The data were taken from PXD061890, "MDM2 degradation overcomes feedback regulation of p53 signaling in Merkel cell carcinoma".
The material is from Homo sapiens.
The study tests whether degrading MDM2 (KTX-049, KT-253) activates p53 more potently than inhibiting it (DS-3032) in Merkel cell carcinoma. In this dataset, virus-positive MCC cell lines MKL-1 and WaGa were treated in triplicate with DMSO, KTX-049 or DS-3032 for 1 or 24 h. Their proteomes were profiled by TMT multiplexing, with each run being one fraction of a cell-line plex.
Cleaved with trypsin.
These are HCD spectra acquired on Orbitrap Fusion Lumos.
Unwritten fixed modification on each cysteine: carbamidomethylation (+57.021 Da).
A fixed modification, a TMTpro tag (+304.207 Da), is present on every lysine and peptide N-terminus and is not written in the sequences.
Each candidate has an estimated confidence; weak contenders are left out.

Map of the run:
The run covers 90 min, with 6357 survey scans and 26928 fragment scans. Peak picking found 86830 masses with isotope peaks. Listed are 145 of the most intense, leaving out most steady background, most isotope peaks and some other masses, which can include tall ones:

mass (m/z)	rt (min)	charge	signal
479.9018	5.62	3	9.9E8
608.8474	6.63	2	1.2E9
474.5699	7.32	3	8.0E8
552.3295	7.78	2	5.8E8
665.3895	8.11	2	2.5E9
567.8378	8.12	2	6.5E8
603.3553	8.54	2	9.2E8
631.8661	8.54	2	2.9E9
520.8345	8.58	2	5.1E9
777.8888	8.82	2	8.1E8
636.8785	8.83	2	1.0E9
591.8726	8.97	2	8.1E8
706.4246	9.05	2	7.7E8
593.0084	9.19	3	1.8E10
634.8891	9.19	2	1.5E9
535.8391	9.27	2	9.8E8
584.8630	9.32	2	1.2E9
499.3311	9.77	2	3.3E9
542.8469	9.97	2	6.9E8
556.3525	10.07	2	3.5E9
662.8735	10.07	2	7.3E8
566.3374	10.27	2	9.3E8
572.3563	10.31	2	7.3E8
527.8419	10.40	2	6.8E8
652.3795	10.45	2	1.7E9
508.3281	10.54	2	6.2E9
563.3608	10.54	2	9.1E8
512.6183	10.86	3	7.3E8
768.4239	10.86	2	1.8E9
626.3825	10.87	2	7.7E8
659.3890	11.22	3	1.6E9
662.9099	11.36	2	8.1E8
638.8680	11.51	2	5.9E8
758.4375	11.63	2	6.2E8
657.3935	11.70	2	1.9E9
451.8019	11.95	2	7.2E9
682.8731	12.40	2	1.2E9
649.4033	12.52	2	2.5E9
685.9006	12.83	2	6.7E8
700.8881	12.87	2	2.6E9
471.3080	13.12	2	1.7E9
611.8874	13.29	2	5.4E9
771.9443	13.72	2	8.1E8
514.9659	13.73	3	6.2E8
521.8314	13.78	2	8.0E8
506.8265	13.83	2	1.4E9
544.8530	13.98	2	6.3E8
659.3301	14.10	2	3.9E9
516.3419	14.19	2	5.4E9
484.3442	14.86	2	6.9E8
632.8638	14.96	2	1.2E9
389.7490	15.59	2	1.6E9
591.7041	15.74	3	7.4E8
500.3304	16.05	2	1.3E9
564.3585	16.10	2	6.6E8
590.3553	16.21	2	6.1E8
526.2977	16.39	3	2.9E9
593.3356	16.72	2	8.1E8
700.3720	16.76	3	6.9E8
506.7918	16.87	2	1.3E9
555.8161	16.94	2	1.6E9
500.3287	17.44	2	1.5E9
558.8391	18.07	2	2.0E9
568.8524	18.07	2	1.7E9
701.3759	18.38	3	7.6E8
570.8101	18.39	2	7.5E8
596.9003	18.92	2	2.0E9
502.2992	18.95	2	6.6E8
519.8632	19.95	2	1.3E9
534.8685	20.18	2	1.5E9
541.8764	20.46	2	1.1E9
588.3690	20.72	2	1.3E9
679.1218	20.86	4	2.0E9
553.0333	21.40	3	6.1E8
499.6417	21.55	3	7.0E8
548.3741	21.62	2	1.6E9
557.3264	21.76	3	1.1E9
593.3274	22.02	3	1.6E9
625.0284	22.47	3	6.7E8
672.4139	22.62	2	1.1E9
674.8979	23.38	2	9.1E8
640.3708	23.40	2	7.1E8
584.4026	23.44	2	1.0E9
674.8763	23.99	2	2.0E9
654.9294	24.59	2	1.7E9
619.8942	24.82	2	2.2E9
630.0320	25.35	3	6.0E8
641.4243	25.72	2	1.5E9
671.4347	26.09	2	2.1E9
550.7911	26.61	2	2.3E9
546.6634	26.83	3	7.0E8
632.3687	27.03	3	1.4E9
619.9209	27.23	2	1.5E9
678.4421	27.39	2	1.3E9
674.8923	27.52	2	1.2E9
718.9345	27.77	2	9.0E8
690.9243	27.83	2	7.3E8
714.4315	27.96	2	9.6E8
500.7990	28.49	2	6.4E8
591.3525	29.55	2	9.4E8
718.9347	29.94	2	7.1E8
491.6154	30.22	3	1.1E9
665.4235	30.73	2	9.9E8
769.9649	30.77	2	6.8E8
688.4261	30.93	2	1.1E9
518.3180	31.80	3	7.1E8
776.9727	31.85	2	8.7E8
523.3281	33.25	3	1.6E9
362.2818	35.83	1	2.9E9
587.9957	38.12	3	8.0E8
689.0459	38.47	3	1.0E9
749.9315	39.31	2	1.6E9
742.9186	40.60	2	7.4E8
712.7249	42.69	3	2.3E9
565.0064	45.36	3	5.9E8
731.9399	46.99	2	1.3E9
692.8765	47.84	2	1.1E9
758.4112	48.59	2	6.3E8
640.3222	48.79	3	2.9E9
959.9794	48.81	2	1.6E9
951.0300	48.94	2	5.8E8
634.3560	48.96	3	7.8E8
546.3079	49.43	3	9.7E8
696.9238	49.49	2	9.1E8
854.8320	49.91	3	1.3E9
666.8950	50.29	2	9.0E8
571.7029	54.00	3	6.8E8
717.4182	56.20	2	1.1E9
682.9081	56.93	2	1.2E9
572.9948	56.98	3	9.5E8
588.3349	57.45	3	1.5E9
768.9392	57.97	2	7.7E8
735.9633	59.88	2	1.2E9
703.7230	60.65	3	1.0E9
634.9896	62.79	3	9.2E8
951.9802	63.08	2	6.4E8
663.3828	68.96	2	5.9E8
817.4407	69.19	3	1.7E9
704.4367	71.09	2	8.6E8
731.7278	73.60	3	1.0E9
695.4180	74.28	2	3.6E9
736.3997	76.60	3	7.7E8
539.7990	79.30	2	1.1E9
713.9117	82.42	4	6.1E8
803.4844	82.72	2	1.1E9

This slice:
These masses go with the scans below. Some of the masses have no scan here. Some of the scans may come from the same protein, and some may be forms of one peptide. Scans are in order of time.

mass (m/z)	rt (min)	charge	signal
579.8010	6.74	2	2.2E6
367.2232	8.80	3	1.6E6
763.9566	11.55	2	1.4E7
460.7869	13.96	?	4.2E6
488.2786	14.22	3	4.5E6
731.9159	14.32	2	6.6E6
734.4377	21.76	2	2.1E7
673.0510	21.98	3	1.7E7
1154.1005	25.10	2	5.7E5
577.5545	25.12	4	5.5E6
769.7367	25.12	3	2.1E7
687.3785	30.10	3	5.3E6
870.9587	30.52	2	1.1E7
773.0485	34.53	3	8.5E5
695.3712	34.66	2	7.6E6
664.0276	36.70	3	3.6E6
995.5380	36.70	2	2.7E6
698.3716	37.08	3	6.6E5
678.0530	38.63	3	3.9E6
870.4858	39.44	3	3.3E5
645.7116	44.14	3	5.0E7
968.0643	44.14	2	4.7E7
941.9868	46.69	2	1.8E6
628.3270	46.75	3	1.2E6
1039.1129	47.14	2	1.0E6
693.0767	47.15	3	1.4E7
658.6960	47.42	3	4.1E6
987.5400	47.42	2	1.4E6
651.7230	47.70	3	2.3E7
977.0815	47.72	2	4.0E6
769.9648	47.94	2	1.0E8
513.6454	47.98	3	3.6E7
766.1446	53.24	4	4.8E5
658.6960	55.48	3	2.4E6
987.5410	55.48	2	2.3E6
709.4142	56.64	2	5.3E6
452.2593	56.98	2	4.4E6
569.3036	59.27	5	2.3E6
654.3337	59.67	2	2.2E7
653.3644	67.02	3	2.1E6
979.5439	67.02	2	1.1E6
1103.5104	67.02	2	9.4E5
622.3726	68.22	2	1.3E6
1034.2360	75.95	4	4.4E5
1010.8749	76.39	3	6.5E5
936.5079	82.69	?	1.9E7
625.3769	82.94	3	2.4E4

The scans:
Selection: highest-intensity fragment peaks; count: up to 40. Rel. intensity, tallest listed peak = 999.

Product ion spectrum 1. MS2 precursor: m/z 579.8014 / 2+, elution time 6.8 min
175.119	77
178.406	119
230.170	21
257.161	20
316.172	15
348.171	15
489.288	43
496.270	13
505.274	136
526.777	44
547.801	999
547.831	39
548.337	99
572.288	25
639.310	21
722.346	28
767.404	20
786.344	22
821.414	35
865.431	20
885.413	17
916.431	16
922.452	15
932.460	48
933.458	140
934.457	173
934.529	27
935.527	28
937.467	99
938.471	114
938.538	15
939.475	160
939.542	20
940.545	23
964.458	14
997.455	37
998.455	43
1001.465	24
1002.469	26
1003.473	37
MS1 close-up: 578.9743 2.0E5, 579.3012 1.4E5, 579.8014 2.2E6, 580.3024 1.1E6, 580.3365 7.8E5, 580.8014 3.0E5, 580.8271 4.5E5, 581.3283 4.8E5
Matched peaks: 175.119 -> y(1); 639.310 -> b(3); 786.344 -> b(4); 885.413 -> b(5); 257.161 -> y(2)-NH3; 722.346 -> b(4)-CH4SO; 821.414 -> b(5)-CH4SO; 547.801 -> prec-CH4SO++
Peptide: SSCM(ox)VVR (prob. 90%)
Protein: Bridge-like lipid transfer protein family member 3A (BLTP3A, Q6BDS2)

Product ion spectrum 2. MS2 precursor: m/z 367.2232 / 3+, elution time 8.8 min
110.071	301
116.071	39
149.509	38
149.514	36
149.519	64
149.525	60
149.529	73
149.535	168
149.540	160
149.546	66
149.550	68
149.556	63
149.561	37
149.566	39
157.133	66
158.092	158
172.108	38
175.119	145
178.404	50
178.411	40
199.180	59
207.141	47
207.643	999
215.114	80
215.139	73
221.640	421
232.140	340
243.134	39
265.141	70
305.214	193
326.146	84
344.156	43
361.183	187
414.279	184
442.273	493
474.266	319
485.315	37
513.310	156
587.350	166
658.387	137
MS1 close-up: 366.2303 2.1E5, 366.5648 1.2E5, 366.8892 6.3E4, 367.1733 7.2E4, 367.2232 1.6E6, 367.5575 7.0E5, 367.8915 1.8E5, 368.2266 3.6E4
Matched peaks: 175.119 -> y(1); 232.140 -> y(2); 361.183 -> y(3); 474.266 -> y(4); 587.350 -> y(5); 658.387 -> y(6); 442.273 -> b(1); 221.640 -> b(1)++; 513.310 -> b(2); 158.092 -> y(1)-NH3; 215.114 -> y(2)-NH3; 344.156 -> y(3)-NH3; 414.279 -> a(1); 485.315 -> a(2); 215.139 -> internal LE-CO; 243.134 -> internal LE; 110.071 -> Imm-H; 305.214 -> whole tag
Peptide: HALLEGR (prob. 99%)
Protein: Alpha-2-macroglobulin receptor-associated protein (LRPAP1, P30533)

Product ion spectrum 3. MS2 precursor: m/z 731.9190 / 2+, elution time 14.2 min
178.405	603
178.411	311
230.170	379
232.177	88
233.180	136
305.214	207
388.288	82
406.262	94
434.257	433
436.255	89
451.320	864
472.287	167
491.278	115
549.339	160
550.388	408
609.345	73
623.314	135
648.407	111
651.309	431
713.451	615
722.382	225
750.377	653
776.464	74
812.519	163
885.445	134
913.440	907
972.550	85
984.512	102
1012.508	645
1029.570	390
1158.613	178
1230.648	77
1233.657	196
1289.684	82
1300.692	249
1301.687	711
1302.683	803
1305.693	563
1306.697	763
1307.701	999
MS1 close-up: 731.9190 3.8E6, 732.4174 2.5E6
Matched peaks: 451.320 -> y(1); 550.388 -> y(2); 713.451 -> y(3); 812.519 -> y(4); 972.550 -> y(5); 1029.570 -> y(6); 434.257 -> b(1); 491.278 -> b(2); 651.309 -> b(3); 750.377 -> b(4); 913.440 -> b(5); 1012.508 -> b(6); 406.262 -> a(1); 623.314 -> a(3); 722.382 -> a(4); 885.445 -> a(5); 984.512 -> a(6); 305.214 -> whole tag
Peptide: EGCVYVK (prob. 90%)
Protein: Inner nuclear membrane protein Man1 (LEMD3, Q9Y2U8)

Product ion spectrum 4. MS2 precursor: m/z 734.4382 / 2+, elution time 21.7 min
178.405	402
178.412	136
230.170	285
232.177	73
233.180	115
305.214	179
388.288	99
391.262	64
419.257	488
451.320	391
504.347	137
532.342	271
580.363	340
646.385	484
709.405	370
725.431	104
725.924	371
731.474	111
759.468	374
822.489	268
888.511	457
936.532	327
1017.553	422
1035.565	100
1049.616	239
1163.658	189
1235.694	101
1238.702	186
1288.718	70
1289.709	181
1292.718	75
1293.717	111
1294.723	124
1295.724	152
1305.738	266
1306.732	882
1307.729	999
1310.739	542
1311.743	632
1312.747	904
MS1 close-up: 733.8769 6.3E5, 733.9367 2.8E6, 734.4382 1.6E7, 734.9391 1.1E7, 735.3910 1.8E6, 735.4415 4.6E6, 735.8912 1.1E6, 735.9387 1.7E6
Matched peaks: 451.320 -> y(1); 580.363 -> y(2); 709.405 -> y(3); 822.489 -> y(4); 936.532 -> y(5); 1049.616 -> y(6); 419.257 -> b(1); 532.342 -> b(2); 646.385 -> b(3); 759.468 -> b(4); 888.511 -> b(5); 1017.553 -> b(6); 391.262 -> a(1); 504.347 -> a(2); 731.474 -> a(4); 725.431 -> prec-H2O++; 725.924 -> prec-NH3++; 305.214 -> whole tag
Peptide: NLNLEEK (prob. 99%)
Protein: Dynactin subunit 1 (DCTN1, Q14203)

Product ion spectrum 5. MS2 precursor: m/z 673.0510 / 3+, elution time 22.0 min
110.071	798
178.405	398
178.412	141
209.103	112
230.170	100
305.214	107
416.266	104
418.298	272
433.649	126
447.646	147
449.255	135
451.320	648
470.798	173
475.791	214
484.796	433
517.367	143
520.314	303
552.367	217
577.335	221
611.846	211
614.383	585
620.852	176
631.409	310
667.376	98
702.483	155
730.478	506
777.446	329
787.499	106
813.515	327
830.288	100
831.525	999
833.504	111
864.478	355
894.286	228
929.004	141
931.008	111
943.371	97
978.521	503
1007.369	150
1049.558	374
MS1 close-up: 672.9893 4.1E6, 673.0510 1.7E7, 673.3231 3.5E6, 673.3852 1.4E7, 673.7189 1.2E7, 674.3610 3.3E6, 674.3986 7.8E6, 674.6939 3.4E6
Matched peaks: 451.320 -> y(1); 614.383 -> y(2); 777.446 -> y(3); 864.478 -> y(4); 978.521 -> y(5); 1049.558 -> y(6); 418.298 -> b(1); 517.367 -> b(2); 631.409 -> b(4); 730.478 -> b(5); 831.525 -> b(6); 484.796 -> b(7)++; 520.314 -> b(8)++; 577.335 -> b(9)++; 620.852 -> b(10)++; 813.515 -> b(6)-H2O; 475.791 -> b(7)-H2O++; 611.846 -> b(10)-H2O++; 702.483 -> a(5); 667.376 -> prec-NH3+++; 209.103 -> internal HA; 110.071 -> Imm-H; 305.214 -> whole tag
Peptide: IVGGVTHANSYYK (prob. 99%)
Protein: Trimeric intracellular cation channel type B (TMEM38B, Q9NVV0)

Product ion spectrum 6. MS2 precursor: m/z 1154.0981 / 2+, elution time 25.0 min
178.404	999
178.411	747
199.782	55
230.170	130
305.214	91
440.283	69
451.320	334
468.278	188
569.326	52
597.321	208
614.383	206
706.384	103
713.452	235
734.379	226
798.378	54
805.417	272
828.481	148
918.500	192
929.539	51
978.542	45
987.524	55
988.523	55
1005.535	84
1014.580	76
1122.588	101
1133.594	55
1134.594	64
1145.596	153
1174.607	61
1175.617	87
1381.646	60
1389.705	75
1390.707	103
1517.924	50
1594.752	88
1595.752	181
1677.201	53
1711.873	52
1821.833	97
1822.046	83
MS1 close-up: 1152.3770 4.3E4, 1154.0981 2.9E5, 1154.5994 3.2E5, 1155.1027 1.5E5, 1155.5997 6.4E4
Matched peaks: 451.320 -> y(1); 614.383 -> y(2); 713.452 -> y(3); 828.481 -> y(4); 1014.580 -> y(6); 1174.607 -> y(7); 1389.705 -> y(9); 468.278 -> b(1); 597.321 -> b(2); 734.379 -> b(3); 805.417 -> b(4); 918.500 -> b(5); 1005.535 -> b(6); 1133.594 -> b(7); 1594.752 -> b(11); 987.524 -> b(6)-H2O; 440.283 -> a(1); 569.326 -> a(2); 706.384 -> a(3); 1145.596 -> prec-NH3++; 305.214 -> whole tag; 988.523 -> b(6)-H2O isotope; 1134.594 -> b(7) isotope; 1175.617 -> y(7) isotope; 1390.707 -> y(9) isotope
Peptide: YEHALSQCSVDVYK (prob. 99%)
Protein: Dynactin subunit 1 (DCTN1, Q14203)

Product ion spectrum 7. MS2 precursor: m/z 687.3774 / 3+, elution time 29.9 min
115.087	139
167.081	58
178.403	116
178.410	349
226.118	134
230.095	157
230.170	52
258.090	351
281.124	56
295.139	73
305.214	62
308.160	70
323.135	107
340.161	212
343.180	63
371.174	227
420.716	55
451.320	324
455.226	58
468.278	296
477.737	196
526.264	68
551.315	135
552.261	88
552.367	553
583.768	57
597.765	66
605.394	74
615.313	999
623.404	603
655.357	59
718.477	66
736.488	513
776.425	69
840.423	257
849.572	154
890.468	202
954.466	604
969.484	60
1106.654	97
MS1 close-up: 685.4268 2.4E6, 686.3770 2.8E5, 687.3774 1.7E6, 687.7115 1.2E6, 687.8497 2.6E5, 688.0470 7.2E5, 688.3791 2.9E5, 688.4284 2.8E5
Matched peaks: 451.320 -> y(1); 552.367 -> y(2); 623.404 -> y(3); 736.488 -> y(4); 849.572 -> y(5); 1106.654 -> y(7); 468.278 -> b(1); 615.313 -> b(2); 840.423 -> b(4); 954.466 -> b(5); 605.394 -> y(3)-H2O; 718.477 -> y(4)-H2O; 551.315 -> b(2)-CH4SO; 776.425 -> b(4)-CH4SO; 890.468 -> b(5)-CH4SO; 226.118 -> internal PQ; 230.095 -> internal PC-CO; 258.090 -> internal PC; 340.161 -> internal PQN; 371.174 -> internal PCI; 305.214 -> whole tag
Peptide: YM(ox)PQNPCIIATK (prob. 99%)
Protein: Histone-binding protein RBBP4 (RBBP4, Q09028)

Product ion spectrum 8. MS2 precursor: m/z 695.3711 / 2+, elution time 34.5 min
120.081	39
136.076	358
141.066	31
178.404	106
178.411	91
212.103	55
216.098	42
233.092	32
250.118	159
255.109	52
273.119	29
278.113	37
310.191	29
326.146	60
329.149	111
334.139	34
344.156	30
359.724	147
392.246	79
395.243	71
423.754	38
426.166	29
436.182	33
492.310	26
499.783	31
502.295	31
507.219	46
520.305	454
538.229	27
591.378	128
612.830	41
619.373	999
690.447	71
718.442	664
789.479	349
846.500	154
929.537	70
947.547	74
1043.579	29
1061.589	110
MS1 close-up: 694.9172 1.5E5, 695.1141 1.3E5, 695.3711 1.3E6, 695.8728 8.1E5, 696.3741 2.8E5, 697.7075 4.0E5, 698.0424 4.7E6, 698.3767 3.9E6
Matched peaks: 329.149 -> y(2); 392.246 -> b(1); 520.305 -> b(2); 619.373 -> b(3); 718.442 -> b(4); 789.479 -> b(5); 846.500 -> b(6); 947.547 -> b(7); 1061.589 -> b(8); 426.166 -> y(3)-NH3; 502.295 -> b(2)-H2O; 929.537 -> b(7)-H2O; 1043.579 -> b(8)-H2O; 492.310 -> a(2); 591.378 -> a(3); 690.447 -> a(4); 216.098 -> internal TN; 250.118 -> internal NY-CO; 255.109 -> internal GTN-H2O; 273.119 -> internal GTN; 278.113 -> internal NY; 344.156 -> internal AGTN; 436.182 -> internal GTNY; 120.081 -> Imm-F; 136.076 -> Imm-Y
Peptide: SQVVAGTNYF (prob. 99%)
Protein: Cystatin-B (CSTB, P04080)

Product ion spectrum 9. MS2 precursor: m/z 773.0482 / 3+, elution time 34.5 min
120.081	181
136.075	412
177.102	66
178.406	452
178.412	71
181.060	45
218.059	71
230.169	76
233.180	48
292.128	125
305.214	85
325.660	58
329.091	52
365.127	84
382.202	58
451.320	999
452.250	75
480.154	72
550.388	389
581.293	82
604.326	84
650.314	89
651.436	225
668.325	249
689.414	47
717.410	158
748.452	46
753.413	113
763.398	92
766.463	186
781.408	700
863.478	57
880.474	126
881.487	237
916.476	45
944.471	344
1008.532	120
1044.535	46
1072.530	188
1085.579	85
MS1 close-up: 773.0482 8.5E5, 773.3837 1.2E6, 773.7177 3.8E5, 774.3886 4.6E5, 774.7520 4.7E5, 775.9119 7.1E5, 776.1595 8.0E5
Matched peaks: 451.320 -> y(1); 550.388 -> y(2); 651.436 -> y(3); 766.463 -> y(4); 881.487 -> y(5); 1085.579 -> y(7); 452.250 -> b(1); 581.293 -> b(2); 668.325 -> b(3); 781.408 -> b(4); 944.471 -> b(5); 1072.530 -> b(6); 748.452 -> y(4)-H2O; 863.478 -> y(5)-H2O; 604.326 -> b(3)-CH4SO; 650.314 -> b(3)-H2O; 717.410 -> b(4)-CH4SO; 763.398 -> b(4)-H2O; 880.474 -> b(5)-CH4SO; 1008.532 -> b(6)-CH4SO; 753.413 -> a(4); 916.476 -> a(5); 1044.535 -> a(6); 218.059 -> internal CG; 292.128 -> internal YQ; 365.127 -> internal CGF; 480.154 -> internal CGFD; 120.081 -> Imm-F; 136.075 -> Imm-Y; 305.214 -> whole tag
Peptide: M(ox)ESLYQCGFDDTVK (prob. 99%)
Protein: Patatin-like phospholipase domain-containing protein 4 (PNPLA4, P41247)

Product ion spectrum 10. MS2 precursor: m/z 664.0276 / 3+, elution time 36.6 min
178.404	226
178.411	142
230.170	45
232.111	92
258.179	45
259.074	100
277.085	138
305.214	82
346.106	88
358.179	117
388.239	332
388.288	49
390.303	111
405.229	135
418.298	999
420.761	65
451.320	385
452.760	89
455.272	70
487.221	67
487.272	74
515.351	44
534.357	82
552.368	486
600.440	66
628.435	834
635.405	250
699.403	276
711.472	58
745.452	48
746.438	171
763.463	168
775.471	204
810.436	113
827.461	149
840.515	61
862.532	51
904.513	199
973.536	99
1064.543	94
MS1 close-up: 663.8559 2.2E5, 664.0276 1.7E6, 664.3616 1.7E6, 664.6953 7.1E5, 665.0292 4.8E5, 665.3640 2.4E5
Matched peaks: 451.320 -> y(1); 552.368 -> y(2); 699.403 -> y(3); 827.461 -> y(4); 418.298 -> b(1); 515.351 -> b(2); 628.435 -> b(3); 775.471 -> b(4); 904.513 -> b(5); 1064.543 -> b(6); 534.357 -> y(2)-H2O; 635.405 -> y(3)-CH4SO; 763.463 -> y(4)-CH4SO; 810.436 -> y(4)-NH3; 405.229 -> y(4)-H2O++; 862.532 -> y(5)-CH4SO; 711.472 -> b(4)-CH4SO; 840.515 -> b(5)-CH4SO; 390.303 -> a(1); 600.440 -> a(3); 259.074 -> internal M(ox)E-H2O; 277.085 -> internal M(ox)E; 358.179 -> internal PLM(ox); 487.221 -> internal PLM(ox)E; 305.214 -> whole tag
Peptide: LPLM(ox)ECVQM(ox)TK (prob. 99%)
Protein: ATP-dependent 6-phosphofructokinase, liver type (PFKL, P17858)

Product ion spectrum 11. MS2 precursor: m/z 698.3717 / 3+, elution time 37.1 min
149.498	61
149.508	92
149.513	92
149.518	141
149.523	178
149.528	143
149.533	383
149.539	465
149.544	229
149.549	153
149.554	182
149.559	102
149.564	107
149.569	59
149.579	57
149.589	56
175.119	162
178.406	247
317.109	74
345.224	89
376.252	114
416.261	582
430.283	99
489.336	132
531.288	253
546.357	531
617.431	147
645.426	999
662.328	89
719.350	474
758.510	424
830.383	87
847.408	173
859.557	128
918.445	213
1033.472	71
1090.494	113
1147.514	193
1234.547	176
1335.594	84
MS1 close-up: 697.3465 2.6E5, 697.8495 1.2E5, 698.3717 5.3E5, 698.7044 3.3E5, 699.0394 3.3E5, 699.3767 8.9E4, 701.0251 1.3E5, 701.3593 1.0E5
Matched peaks: 175.119 -> y(1); 345.224 -> y(3); 416.261 -> y(4); 531.288 -> y(5); 662.328 -> y(6); 719.350 -> y(7); 847.408 -> y(8); 918.445 -> y(9); 1033.472 -> y(10); 1090.494 -> y(11); 1147.514 -> y(12); 1234.547 -> y(13); 1335.594 -> y(14); 376.252 -> b(1); 489.336 -> b(2); 546.357 -> b(3); 645.426 -> b(4); 758.510 -> b(5); 859.557 -> b(6); 830.383 -> y(8)-NH3; 617.431 -> a(4); 317.109 -> internal SGGD
Peptide: AIGVLTSGGDAQGMN(deam)AAVR (prob. 99%)
Protein: ATP-dependent 6-phosphofructokinase, liver type (PFKL, P17858) (or a close relative)

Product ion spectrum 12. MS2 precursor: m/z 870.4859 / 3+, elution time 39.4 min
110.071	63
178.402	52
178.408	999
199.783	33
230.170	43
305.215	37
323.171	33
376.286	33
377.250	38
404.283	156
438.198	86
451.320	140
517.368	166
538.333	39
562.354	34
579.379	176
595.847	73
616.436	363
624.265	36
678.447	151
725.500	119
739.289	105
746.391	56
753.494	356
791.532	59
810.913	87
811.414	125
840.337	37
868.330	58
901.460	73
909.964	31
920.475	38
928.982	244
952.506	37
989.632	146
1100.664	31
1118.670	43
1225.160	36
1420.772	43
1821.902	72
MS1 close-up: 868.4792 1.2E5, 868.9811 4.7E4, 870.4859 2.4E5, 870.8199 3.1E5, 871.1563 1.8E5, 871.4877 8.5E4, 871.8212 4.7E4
Matched peaks: 451.320 -> y(1); 579.379 -> y(2); 678.447 -> y(3); 791.532 -> y(4); 989.632 -> y(6); 1118.670 -> y(7); 928.982 -> y(14)++; 404.283 -> b(1); 517.368 -> b(2); 616.436 -> b(3); 753.494 -> b(4); 377.250 -> b(4)++; 538.333 -> b(7)++; 595.847 -> b(8)++; 746.391 -> b(11)++; 810.913 -> b(12)++; 909.964 -> b(14)++; 562.354 -> y(2)-NH3; 1100.664 -> y(7)-H2O; 920.475 -> y(14)-NH3++; 376.286 -> a(1); 725.500 -> a(4); 323.171 -> internal PPQ; 438.198 -> internal PPQD; 624.265 -> internal PPQDGE; 110.071 -> Imm-H; 305.215 -> whole tag; 811.414 -> b(12)++ isotope
Peptide: VLVHPPQDGEDEPTLVQK (prob. 99%)
Protein: ATP-dependent Clp protease proteolytic subunit, mitochondrial (CLPP, Q16740)

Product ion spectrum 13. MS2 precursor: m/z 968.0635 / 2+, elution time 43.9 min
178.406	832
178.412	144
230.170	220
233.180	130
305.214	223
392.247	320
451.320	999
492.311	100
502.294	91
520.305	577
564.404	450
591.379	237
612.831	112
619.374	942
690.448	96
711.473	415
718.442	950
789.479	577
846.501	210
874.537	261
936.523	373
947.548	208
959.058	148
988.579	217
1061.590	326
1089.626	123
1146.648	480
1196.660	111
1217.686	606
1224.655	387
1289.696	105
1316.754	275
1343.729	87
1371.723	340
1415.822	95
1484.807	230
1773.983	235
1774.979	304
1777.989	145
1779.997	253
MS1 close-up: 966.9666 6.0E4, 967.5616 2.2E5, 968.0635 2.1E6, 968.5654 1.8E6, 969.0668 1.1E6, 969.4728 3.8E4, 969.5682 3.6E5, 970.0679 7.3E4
Against scan 8, this peptide measures about 545.38 Da heavier. Recurring here: scan 8's b(1), b(2), b(3), b(4), b(5), b(6), b(7) and b(8). Shifted by that mass: scan 8's y(2) to 874.537 (y(4) here).
Matched peaks: 451.320 -> y(1); 564.404 -> y(2); 711.473 -> y(3); 874.537 -> y(4); 988.579 -> y(5); 1089.626 -> y(6); 1146.648 -> y(7); 1217.686 -> y(8); 1316.754 -> y(9); 1415.822 -> y(10); 392.247 -> b(1); 520.305 -> b(2); 619.374 -> b(3); 718.442 -> b(4); 789.479 -> b(5); 846.501 -> b(6); 947.548 -> b(7); 1061.590 -> b(8); 1224.655 -> b(9); 1371.723 -> b(10); 1484.807 -> b(11); 502.294 -> b(2)-H2O; 492.311 -> a(2); 591.379 -> a(3); 690.448 -> a(4); 1196.660 -> a(9); 1343.729 -> a(10); 959.058 -> prec-H2O++; 305.214 -> whole tag
Peptide: SQVVAGTNYFIK (prob. 99%)
Protein: Cystatin-B (CSTB, P04080)

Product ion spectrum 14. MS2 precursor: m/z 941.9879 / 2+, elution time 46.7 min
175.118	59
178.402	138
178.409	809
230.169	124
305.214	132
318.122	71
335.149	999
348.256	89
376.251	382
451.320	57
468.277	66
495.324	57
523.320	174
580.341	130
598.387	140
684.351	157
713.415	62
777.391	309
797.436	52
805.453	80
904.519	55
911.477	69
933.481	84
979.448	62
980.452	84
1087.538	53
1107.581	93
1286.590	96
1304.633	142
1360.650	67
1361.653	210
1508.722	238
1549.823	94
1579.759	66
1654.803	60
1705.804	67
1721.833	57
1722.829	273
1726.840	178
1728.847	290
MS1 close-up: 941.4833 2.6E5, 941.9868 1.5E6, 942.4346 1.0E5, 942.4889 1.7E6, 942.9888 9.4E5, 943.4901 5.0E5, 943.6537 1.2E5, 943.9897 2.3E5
Matched peaks: 175.118 -> y(1); 335.149 -> y(2); 777.391 -> y(6); 979.448 -> y(8); 1360.650 -> y(12); 376.251 -> b(1); 523.320 -> b(2); 580.341 -> b(3); 805.453 -> b(5); 904.519 -> b(6); 318.122 -> y(2)-NH3; 348.256 -> a(1); 495.324 -> a(2); 305.214 -> whole tag
Peptide: AFGPQVSDTLLDCR (prob. 99%)
Protein: Dynactin subunit 1 (DCTN1, Q14203)

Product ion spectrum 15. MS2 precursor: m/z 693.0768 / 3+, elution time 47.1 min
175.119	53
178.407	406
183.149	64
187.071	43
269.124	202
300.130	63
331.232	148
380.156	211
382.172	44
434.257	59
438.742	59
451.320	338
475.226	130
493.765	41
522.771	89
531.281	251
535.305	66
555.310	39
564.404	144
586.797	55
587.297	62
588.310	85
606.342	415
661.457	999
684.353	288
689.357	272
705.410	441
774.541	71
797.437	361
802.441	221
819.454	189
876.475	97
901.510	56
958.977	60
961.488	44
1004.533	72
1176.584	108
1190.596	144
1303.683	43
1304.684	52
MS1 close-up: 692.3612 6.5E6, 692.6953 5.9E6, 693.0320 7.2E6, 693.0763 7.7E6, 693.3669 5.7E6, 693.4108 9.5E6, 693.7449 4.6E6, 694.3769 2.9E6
Matched peaks: 451.320 -> y(1); 564.404 -> y(2); 661.457 -> y(3); 331.232 -> y(3)++; 774.541 -> y(4); 434.257 -> b(1); 535.305 -> b(2); 606.342 -> b(3); 705.410 -> b(4); 819.454 -> b(5); 876.475 -> b(6); 1004.533 -> b(7); 1190.596 -> b(9); 1303.683 -> b(10); 187.071 -> internal GE; 300.130 -> internal NGQ; 1304.684 -> b(10) isotope
Peptide: ETAVNGQGELIPLK (prob. 99%)
Protein: Bridge-like lipid transfer protein family member 3A (BLTP3A, Q6BDS2)

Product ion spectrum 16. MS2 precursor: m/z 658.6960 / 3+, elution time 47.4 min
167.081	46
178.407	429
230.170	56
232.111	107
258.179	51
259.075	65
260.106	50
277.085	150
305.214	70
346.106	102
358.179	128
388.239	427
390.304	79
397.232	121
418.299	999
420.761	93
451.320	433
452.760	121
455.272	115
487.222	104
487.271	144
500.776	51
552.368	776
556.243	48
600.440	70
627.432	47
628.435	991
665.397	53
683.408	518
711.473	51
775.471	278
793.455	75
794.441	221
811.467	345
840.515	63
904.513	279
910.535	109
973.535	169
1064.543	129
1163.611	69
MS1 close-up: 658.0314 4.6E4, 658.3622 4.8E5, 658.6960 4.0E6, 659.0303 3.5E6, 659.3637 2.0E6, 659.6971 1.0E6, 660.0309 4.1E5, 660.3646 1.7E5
Compared with scan 10, the neutral mass is about 15.99 Da lighter. The peaks in common include that scan's b(1), b(3), b(4), b(5), b(6), y(1) and y(2). Moved by the same mass: that scan's y(3) to 683.408, y(4) to 811.467.
Matched peaks: 451.320 -> y(1); 552.368 -> y(2); 683.408 -> y(3); 811.467 -> y(4); 910.535 -> y(5); 418.299 -> b(1); 628.435 -> b(3); 775.471 -> b(4); 904.513 -> b(5); 1064.543 -> b(6); 1163.611 -> b(7); 665.397 -> y(3)-H2O; 793.455 -> y(4)-H2O; 794.441 -> y(4)-NH3; 397.232 -> y(4)-H2O++; 711.473 -> b(4)-CH4SO; 840.515 -> b(5)-CH4SO; 390.304 -> a(1); 600.440 -> a(3); 232.111 -> internal CV-CO; 259.075 -> internal M(ox)E-H2O; 260.106 -> internal CV; 277.085 -> internal M(ox)E; 358.179 -> internal PLM(ox); 487.222 -> internal PLM(ox)E; 305.214 -> whole tag
Peptide: LPLM(ox)ECVQMTK (prob. 99%)
Protein: ATP-dependent 6-phosphofructokinase, liver type (PFKL, P17858)

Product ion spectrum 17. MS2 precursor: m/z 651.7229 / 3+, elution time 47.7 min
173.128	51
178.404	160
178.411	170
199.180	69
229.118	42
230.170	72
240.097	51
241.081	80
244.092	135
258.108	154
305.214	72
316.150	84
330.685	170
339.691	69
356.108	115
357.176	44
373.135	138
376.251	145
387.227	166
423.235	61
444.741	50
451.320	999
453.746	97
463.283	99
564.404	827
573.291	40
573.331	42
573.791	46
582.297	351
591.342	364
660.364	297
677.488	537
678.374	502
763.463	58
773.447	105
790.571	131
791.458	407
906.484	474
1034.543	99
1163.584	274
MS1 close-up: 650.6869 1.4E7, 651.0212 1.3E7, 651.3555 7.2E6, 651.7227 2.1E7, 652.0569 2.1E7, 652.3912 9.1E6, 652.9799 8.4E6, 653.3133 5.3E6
Matched peaks: 451.320 -> y(1); 564.404 -> y(2); 677.488 -> y(3); 790.571 -> y(4); 376.251 -> b(1); 463.283 -> b(2); 591.342 -> b(3); 678.374 -> b(4); 791.458 -> b(5); 906.484 -> b(6); 1034.543 -> b(7); 1163.584 -> b(8); 573.331 -> b(3)-H2O; 660.364 -> b(4)-H2O; 773.447 -> b(5)-H2O; 763.463 -> a(5); 229.118 -> internal LD; 240.097 -> internal QE-H2O; 244.092 -> internal DQ; 258.108 -> internal QE; 316.150 -> internal SLD; 357.176 -> internal LDQ; 373.135 -> internal DQE; 305.214 -> whole tag
Peptide: ASQSLDQEILLK (prob. 99%)
Protein: Bcl-2-like protein 13 (BCL2L13, Q9BXK5)

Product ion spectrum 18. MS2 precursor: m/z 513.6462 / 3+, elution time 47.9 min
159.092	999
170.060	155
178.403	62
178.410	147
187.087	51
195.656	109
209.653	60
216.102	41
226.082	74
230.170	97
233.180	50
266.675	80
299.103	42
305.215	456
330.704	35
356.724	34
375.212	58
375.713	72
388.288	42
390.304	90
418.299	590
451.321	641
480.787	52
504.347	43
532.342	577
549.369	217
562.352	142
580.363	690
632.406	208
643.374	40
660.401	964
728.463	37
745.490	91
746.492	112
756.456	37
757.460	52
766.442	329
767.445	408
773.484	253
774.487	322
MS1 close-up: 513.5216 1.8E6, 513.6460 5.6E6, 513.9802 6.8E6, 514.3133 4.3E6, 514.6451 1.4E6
Matched peaks: 451.321 -> y(1); 580.363 -> y(2); 766.442 -> y(3); 418.299 -> b(1); 532.342 -> b(2); 660.401 -> b(3); 773.484 -> b(4); 562.352 -> y(2)-H2O; 375.212 -> y(3)-NH3++; 643.374 -> b(3)-NH3; 756.456 -> b(4)-NH3; 390.304 -> a(1); 504.347 -> a(2); 632.406 -> a(3); 745.490 -> a(4); 159.092 -> Imm-W; 305.215 -> whole tag
Peptide: LNQLWEK (prob. 99%)
Protein: Alpha-2-macroglobulin receptor-associated protein (LRPAP1, P30533)

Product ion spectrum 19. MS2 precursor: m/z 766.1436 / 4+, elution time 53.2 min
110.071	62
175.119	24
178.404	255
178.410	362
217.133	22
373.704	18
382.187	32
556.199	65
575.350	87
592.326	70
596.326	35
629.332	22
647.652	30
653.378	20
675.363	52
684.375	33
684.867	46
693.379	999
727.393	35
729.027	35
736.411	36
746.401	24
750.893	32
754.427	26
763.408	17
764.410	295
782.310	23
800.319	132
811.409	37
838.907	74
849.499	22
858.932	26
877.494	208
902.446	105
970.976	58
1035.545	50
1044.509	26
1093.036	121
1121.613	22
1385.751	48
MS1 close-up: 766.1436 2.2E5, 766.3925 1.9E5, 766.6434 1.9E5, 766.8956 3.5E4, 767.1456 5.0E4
Matched peaks: 175.119 -> y(1); 575.350 -> y(5); 1035.545 -> y(9); 596.326 -> y(10)++; 1385.751 -> y(12); 750.893 -> y(13)++; 858.932 -> y(15)++; 902.446 -> y(16)++; 970.976 -> y(17)++; 647.652 -> y(17)+++; 1044.509 -> y(18)++; 1093.036 -> y(19)++; 729.027 -> y(19)+++; 592.326 -> b(3); 693.379 -> b(4); 764.410 -> b(5); 877.494 -> b(6); 1121.613 -> b(8); 838.907 -> b(13)++; 684.375 -> y(12)-H2O++; 684.867 -> y(12)-NH3++; 675.363 -> b(4)-H2O; 746.401 -> b(5)-H2O; 736.411 -> a(5); 849.499 -> a(6); 382.187 -> internal PFH; 110.071 -> Imm-H
Peptide: TADTAIPFHSTDDPPRPTFDSLLSR (prob. 99%)
Protein: Transcriptional adapter 2-alpha (TADA2A, O75478)

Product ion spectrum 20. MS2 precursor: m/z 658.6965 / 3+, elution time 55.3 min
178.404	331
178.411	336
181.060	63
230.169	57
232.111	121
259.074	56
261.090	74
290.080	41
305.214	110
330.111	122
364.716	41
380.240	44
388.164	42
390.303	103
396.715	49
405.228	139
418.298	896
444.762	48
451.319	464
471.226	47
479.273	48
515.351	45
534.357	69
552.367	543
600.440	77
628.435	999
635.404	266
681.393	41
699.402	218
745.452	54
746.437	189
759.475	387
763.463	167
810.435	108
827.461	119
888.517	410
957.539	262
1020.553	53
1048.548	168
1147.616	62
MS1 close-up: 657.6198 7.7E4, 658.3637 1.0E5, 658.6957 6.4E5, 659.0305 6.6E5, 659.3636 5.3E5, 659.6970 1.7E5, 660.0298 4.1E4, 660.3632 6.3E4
Same precursor as scan 16, but 8 min later. A modification may sit on another residue here, which would move the fragments between the two sites. The peaks in common include scan 16's b(1), b(3), y(1) and y(2).
Matched peaks: 451.319 -> y(1); 552.367 -> y(2); 699.402 -> y(3); 827.461 -> y(4); 418.298 -> b(1); 515.351 -> b(2); 628.435 -> b(3); 759.475 -> b(4); 888.517 -> b(5); 1048.548 -> b(6); 1147.616 -> b(7); 534.357 -> y(2)-H2O; 635.404 -> y(3)-CH4SO; 681.393 -> y(3)-H2O; 763.463 -> y(4)-CH4SO; 810.435 -> y(4)-NH3; 405.228 -> y(4)-H2O++; 390.303 -> a(1); 600.440 -> a(3); 1020.553 -> a(6); 261.090 -> internal ME; 290.080 -> internal EC; 388.164 -> internal CVQ; 471.226 -> internal PLME; 305.214 -> whole tag
Peptide: LPLMECVQM(ox)TK (prob. 99%)
Protein: ATP-dependent 6-phosphofructokinase, liver type (PFKL, P17858)

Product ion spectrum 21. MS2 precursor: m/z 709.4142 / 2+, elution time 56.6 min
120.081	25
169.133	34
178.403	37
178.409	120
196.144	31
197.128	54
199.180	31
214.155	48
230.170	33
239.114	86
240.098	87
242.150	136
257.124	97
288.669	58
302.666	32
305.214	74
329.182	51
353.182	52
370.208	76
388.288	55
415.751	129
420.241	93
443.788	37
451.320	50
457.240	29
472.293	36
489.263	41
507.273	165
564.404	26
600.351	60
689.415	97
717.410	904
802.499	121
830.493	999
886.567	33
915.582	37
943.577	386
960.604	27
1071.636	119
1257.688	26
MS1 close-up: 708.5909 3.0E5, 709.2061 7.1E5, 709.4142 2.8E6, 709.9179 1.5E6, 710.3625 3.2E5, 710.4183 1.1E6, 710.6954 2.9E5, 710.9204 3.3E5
Matched peaks: 420.241 -> b(1); 507.273 -> b(2); 717.410 -> b(4); 830.493 -> b(5); 943.577 -> b(6); 1071.636 -> b(7); 329.182 -> y(3)-H2O; 457.240 -> y(4)-H2O; 489.263 -> b(2)-H2O; 689.415 -> a(4); 802.499 -> a(5); 915.582 -> a(6); 214.155 -> internal LQ-CO; 242.150 -> internal LQ; 257.124 -> internal QQ; 370.208 -> internal LQQ; 305.214 -> whole tag
Peptide: DSPLLLQQIS (prob. 99%)
Protein: Dynactin subunit 1 (DCTN1, Q14203)

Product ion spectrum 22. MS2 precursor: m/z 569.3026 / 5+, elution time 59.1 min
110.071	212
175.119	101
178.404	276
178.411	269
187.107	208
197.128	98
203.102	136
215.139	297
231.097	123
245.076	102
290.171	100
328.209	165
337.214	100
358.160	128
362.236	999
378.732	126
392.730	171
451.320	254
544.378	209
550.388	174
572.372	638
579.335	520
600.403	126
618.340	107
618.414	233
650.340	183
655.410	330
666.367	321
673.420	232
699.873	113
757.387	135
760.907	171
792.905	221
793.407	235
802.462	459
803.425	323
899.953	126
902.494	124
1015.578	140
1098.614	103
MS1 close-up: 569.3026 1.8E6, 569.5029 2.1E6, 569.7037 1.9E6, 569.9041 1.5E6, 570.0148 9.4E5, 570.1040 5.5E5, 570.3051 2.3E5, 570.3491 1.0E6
Matched peaks: 175.119 -> y(1); 579.335 -> y(5); 290.171 -> y(5)++; 666.367 -> y(6); 803.425 -> y(7); 902.494 -> y(8); 1015.578 -> y(9); 650.340 -> y(11)++; 699.873 -> y(12)++; 757.387 -> y(13)++; 792.905 -> y(14)++; 899.953 -> y(16)++; 362.236 -> b(1); 572.372 -> b(3); 673.420 -> b(4); 802.462 -> b(5); 1098.614 -> y(10)-CH4SO; 618.340 -> y(11)-CH4SO++; 760.907 -> y(14)-CH4SO++; 655.410 -> b(4)-H2O; 544.378 -> a(3); 197.128 -> internal LT-H2O; 203.102 -> internal TE-CO; 215.139 -> internal LT; 231.097 -> internal TE; 245.076 -> internal ED; 358.160 -> internal LED; 110.071 -> Imm-H; 793.407 -> y(14)++ isotope
Peptide: GPLTELEDVADVHM(ox)LVHSPAHVR (prob. 99%)
Protein: Bridge-like lipid transfer protein family member 3A (BLTP3A, Q6BDS2)

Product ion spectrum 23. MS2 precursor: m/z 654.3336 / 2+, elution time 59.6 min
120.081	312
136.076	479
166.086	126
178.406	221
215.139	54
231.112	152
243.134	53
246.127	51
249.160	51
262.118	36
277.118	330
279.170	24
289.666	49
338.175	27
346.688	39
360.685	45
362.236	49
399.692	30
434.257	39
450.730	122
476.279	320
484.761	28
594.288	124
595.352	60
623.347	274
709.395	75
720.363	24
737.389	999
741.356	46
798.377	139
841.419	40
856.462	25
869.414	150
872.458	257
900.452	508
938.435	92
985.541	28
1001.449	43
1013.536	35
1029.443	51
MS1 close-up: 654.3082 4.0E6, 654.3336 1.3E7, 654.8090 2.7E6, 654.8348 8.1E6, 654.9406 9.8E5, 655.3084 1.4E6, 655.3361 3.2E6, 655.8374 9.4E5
Matched peaks: 166.086 -> y(1); 362.236 -> b(1); 476.279 -> b(2); 623.347 -> b(3); 737.389 -> b(4); 900.452 -> b(5); 1013.536 -> b(6); 277.118 -> y(2)-H2O; 720.363 -> b(4)-NH3; 595.352 -> a(3); 709.395 -> a(4); 872.458 -> a(5); 985.541 -> a(6); 215.139 -> internal IE-CO; 243.134 -> internal IE; 262.118 -> internal NF; 120.081 -> Imm-F; 136.076 -> Imm-Y
Peptide: GNFNYIEF (prob. 99%)
Protein: Myosin regulatory light chain 12A (MYL12A, P19105) (or a close relative)

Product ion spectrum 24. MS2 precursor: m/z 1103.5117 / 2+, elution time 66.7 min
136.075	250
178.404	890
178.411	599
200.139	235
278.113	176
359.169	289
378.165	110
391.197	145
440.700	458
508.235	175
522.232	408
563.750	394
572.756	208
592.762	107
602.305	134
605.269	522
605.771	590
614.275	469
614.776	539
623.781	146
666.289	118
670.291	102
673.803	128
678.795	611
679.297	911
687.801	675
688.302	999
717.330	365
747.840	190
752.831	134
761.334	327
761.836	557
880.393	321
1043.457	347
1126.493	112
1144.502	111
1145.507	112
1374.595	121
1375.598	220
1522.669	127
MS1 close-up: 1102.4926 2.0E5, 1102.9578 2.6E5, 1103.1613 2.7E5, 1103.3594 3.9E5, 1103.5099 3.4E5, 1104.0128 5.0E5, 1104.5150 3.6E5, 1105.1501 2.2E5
Matched peaks: 602.305 -> b(2); 717.330 -> b(3); 880.393 -> b(4); 1043.457 -> b(5); 1144.502 -> b(6); 1374.595 -> b(8); 687.801 -> b(8)++; 761.334 -> b(9)++; 391.197 -> y(3)-H2O; 1126.493 -> b(6)-H2O; 614.275 -> b(7)-H2O++; 678.795 -> b(8)-H2O++; 378.165 -> internal TEF; 136.075 -> Imm-Y; 614.776 -> b(7)-H2O++ isotope; 679.297 -> b(8)-H2O++ isotope; 688.302 -> b(8)++ isotope; 761.836 -> b(9)++ isotope; 1145.507 -> b(6) isotope
Peptide: CHDYYTTEFLYNLY (prob. 99%)
Protein: ATP-dependent 6-phosphofructokinase, liver type (PFKL, P17858)

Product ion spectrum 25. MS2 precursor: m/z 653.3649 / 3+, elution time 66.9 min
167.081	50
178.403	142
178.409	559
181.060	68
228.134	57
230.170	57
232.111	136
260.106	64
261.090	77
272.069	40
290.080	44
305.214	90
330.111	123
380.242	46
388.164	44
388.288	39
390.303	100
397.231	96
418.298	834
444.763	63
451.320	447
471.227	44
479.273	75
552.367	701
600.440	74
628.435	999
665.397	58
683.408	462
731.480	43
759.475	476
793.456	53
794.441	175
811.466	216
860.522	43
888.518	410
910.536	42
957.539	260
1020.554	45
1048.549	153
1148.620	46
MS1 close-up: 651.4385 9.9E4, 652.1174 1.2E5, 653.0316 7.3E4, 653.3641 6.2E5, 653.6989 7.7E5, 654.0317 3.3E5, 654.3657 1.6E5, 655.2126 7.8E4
Compared with scan 16, the neutral mass is about 15.99 Da lighter. Recurring here: scan 16's b(1), b(3), y(1), y(2), y(3), y(4) and y(5). Shifted by that mass: scan 16's b(4) to 759.475, b(5) to 888.518, b(6) to 1048.549.
Matched peaks: 451.320 -> y(1); 552.367 -> y(2); 683.408 -> y(3); 811.466 -> y(4); 910.536 -> y(5); 418.298 -> b(1); 628.435 -> b(3); 759.475 -> b(4); 888.518 -> b(5); 1048.549 -> b(6); 665.397 -> y(3)-H2O; 793.456 -> y(4)-H2O; 794.441 -> y(4)-NH3; 397.231 -> y(4)-H2O++; 390.303 -> a(1); 600.440 -> a(3); 731.480 -> a(4); 860.522 -> a(5); 1020.554 -> a(6); 228.134 -> internal VQ; 232.111 -> internal CV-CO; 260.106 -> internal CV; 261.090 -> internal ME; 272.069 -> internal EC-H2O; 290.080 -> internal EC; 388.164 -> internal CVQ; 471.227 -> internal PLME; 305.214 -> whole tag
Peptide: LPLMECVQMTK (prob. 99%)
Protein: ATP-dependent 6-phosphofructokinase, liver type (PFKL, P17858)

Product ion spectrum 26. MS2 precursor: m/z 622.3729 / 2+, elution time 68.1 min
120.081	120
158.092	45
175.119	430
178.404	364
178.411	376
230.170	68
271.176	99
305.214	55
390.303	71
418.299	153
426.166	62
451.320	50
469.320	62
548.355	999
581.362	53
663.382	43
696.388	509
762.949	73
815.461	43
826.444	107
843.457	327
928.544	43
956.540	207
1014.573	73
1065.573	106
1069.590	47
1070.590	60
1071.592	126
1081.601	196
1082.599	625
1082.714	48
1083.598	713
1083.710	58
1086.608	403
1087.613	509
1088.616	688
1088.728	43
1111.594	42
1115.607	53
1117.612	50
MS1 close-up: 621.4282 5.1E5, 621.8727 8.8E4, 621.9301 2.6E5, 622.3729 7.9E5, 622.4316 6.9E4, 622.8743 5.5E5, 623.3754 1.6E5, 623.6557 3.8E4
Matched peaks: 175.119 -> y(1); 548.355 -> y(4); 663.382 -> y(5); 826.444 -> y(6); 418.299 -> b(1); 581.362 -> b(2); 696.388 -> b(3); 843.457 -> b(4); 956.540 -> b(5); 158.092 -> y(1)-NH3; 271.176 -> y(2)-NH3; 390.303 -> a(1); 815.461 -> a(4); 928.544 -> a(5); 426.166 -> internal YDF; 120.081 -> Imm-F; 305.214 -> whole tag
Peptide: IYDFLIR (prob. 99%)
Protein: Transcriptional adapter 2-alpha (TADA2A, O75478)

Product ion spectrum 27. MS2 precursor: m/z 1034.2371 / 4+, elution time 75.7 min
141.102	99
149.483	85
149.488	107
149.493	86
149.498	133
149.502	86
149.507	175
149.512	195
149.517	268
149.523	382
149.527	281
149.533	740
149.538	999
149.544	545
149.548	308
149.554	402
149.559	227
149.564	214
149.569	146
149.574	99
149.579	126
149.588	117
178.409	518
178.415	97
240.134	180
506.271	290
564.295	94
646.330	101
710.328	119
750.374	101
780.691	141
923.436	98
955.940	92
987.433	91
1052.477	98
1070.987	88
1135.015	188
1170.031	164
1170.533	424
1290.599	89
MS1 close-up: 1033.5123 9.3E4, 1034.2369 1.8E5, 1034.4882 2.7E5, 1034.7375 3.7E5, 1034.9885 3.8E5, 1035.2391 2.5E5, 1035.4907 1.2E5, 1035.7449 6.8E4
Matched peaks: 506.271 -> y(4); 710.328 -> y(6); 987.433 -> y(8); 564.295 -> b(3); 750.374 -> b(4); 1170.031 -> b(18)++; 646.330 -> y(6)-CH4SO; 923.436 -> y(8)-CH4SO; 1052.477 -> y(9)-CH4SO; 1170.533 -> b(18)++ isotope
Peptide: GSDWLGDQDAIHYM(ox)TEQAPAAVVELENYGM(ox)PFSR (prob. 60%)
Protein: Succinate dehydrogenase [ubiquinone] flavoprotein subunit, mitochondrial (SDHA, P31040), if the peptide is right

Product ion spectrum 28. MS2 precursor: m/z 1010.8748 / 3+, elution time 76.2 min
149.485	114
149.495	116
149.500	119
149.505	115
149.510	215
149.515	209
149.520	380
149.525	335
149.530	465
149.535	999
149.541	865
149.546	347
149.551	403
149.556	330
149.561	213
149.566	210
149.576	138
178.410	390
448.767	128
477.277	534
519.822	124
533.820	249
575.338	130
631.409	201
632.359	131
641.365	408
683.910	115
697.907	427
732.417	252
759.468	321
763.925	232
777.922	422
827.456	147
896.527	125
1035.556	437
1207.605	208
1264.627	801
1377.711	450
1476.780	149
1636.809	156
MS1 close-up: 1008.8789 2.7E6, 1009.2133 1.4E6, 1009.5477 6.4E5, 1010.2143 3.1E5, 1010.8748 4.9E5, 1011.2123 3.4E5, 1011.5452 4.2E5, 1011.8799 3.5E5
Matched peaks: 1035.556 -> y(10); 1207.605 -> y(12); 1264.627 -> y(13); 1377.711 -> y(14); 1476.780 -> y(15); 1636.809 -> y(16); 631.409 -> b(3); 759.468 -> b(4); 896.527 -> b(5); 448.767 -> b(5)++; 477.277 -> b(6)++; 533.820 -> b(7)++; 641.365 -> b(9)++; 697.907 -> b(10)++; 777.922 -> b(11)++; 827.456 -> b(12)++; 575.338 -> b(8)-H2O++; 632.359 -> b(9)-H2O++
Peptide: NLVQHGITNLCVIGGDGSLTGANIFR (prob. 90%)
Protein: ATP-dependent 6-phosphofructokinase, liver type (PFKL, P17858)

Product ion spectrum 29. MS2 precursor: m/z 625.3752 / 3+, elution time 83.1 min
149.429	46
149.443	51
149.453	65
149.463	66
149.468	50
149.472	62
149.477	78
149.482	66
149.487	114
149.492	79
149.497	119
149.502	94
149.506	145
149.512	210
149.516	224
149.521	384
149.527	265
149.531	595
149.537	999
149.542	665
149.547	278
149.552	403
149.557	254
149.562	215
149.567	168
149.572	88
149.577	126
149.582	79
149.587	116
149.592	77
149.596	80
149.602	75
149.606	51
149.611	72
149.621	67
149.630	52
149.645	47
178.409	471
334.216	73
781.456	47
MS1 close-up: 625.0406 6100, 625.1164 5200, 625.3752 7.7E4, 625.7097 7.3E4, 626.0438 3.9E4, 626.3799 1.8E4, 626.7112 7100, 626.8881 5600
Matched peaks: -
Peptide: no confident match

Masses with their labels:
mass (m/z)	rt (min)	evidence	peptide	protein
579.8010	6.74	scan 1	SSCM(ox)VVR	BLTP3A
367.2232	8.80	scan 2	HALLEGR	LRPAP1
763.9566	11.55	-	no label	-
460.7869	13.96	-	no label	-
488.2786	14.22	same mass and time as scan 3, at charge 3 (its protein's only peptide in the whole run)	EGCVYVK	LEMD3 (rests on one peptide)
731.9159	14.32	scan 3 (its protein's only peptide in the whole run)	EGCVYVK	LEMD3 (rests on one peptide)
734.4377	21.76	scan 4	NLNLEEK	DCTN1
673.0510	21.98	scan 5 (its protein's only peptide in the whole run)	IVGGVTHANSYYK	TMEM38B (rests on one peptide)
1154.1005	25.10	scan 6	YEHALSQCSVDVYK	DCTN1
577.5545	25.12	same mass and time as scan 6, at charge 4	YEHALSQCSVDVYK	DCTN1
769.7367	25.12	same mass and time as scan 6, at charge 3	YEHALSQCSVDVYK	DCTN1
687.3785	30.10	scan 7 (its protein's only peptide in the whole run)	YM(ox)PQNPCIIATK	RBBP4 (rests on one peptide)
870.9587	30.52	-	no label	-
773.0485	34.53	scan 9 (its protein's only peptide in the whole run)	M(ox)ESLYQCGFDDTVK	PNPLA4 (rests on one peptide)
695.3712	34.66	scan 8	SQVVAGTNYF	CSTB
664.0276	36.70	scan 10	LPLM(ox)ECVQM(ox)TK	PFKL
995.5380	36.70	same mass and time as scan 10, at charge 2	LPLM(ox)ECVQM(ox)TK	PFKL
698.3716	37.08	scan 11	AIGVLTSGGDAQGMN(deam)AAVR	PFKL (or a close relative)
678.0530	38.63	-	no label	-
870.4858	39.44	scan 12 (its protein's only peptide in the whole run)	VLVHPPQDGEDEPTLVQK	CLPP (rests on one peptide)
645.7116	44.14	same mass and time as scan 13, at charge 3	SQVVAGTNYFIK	CSTB
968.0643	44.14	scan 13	SQVVAGTNYFIK	CSTB
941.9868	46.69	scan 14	AFGPQVSDTLLDCR	DCTN1
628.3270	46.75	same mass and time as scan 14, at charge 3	AFGPQVSDTLLDCR	DCTN1
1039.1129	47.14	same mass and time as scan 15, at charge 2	ETAVNGQGELIPLK	BLTP3A
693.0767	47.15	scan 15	ETAVNGQGELIPLK	BLTP3A
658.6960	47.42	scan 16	LPLM(ox)ECVQMTK	PFKL
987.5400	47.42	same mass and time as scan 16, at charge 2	LPLM(ox)ECVQMTK	PFKL
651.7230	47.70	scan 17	ASQSLDQEILLK	BCL2L13
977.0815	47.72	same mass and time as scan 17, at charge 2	ASQSLDQEILLK	BCL2L13
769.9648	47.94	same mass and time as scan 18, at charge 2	LNQLWEK	LRPAP1
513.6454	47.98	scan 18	LNQLWEK	LRPAP1
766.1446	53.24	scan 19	TADTAIPFHSTDDPPRPTFDSLLSR	TADA2A
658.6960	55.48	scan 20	LPLMECVQM(ox)TK	PFKL
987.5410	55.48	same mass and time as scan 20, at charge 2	LPLMECVQM(ox)TK	PFKL
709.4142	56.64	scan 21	DSPLLLQQIS	DCTN1
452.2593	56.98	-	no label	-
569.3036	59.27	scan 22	GPLTELEDVADVHM(ox)LVHSPAHVR	BLTP3A
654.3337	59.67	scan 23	GNFNYIEF	MYL12A (or a close relative)
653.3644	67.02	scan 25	LPLMECVQMTK	PFKL
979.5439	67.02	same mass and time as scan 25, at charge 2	LPLMECVQMTK	PFKL
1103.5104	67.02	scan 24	CHDYYTTEFLYNLY	PFKL
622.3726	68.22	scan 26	IYDFLIR	TADA2A
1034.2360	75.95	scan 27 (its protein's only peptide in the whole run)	GSDWLGDQDAIHYM(ox)TEQAPAAVVELENYGM(ox)PFSR (uncertain)	SDHA, if the peptide is right (rests on one peptide)
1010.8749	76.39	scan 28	NLVQHGITNLCVIGGDGSLTGANIFR	PFKL
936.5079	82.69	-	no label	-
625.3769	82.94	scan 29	no label	-

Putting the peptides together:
- Scans 1, 15 and 22: 3 peptides of Bridge-like lipid transfer protein family member 3A (BLTP3A, Q6BDS2). These scans cover residues 463-469, 805-827 and 999-1012 of its 1440 residues.
- Scans 2 and 18: 2 peptides of Alpha-2-macroglobulin receptor-associated protein (LRPAP1, P30533). These scans cover residues 59-65 and 324-330 of its 357 residues.
- Scans 4, 6, 14 and 21: 4 peptides of Dynactin subunit 1 (DCTN1, Q14203). These scans cover residues 447-453, 670-683, 818-831 and 1089-1098 of its 1278 residues.
- Scans 8 and 13: 2 peptides of Cystatin-B (CSTB, P04080). These scans cover residues 45-56 of its 98 residues.
- Scans 10, 11, 16, 20, 24, 25 and 28: 4 peptides of ATP-dependent 6-phosphofructokinase, liver type (PFKL, P17858). These scans cover residues 17-35, 104-129, 346-356 and 630-643 of its 780 residues. 1 of the peptides could also come from a close relative.
- Scans 19 and 26: 2 peptides of Transcriptional adapter 2-alpha (TADA2A, O75478). These scans cover residues 139-163 and 430-436 of its 443 residues.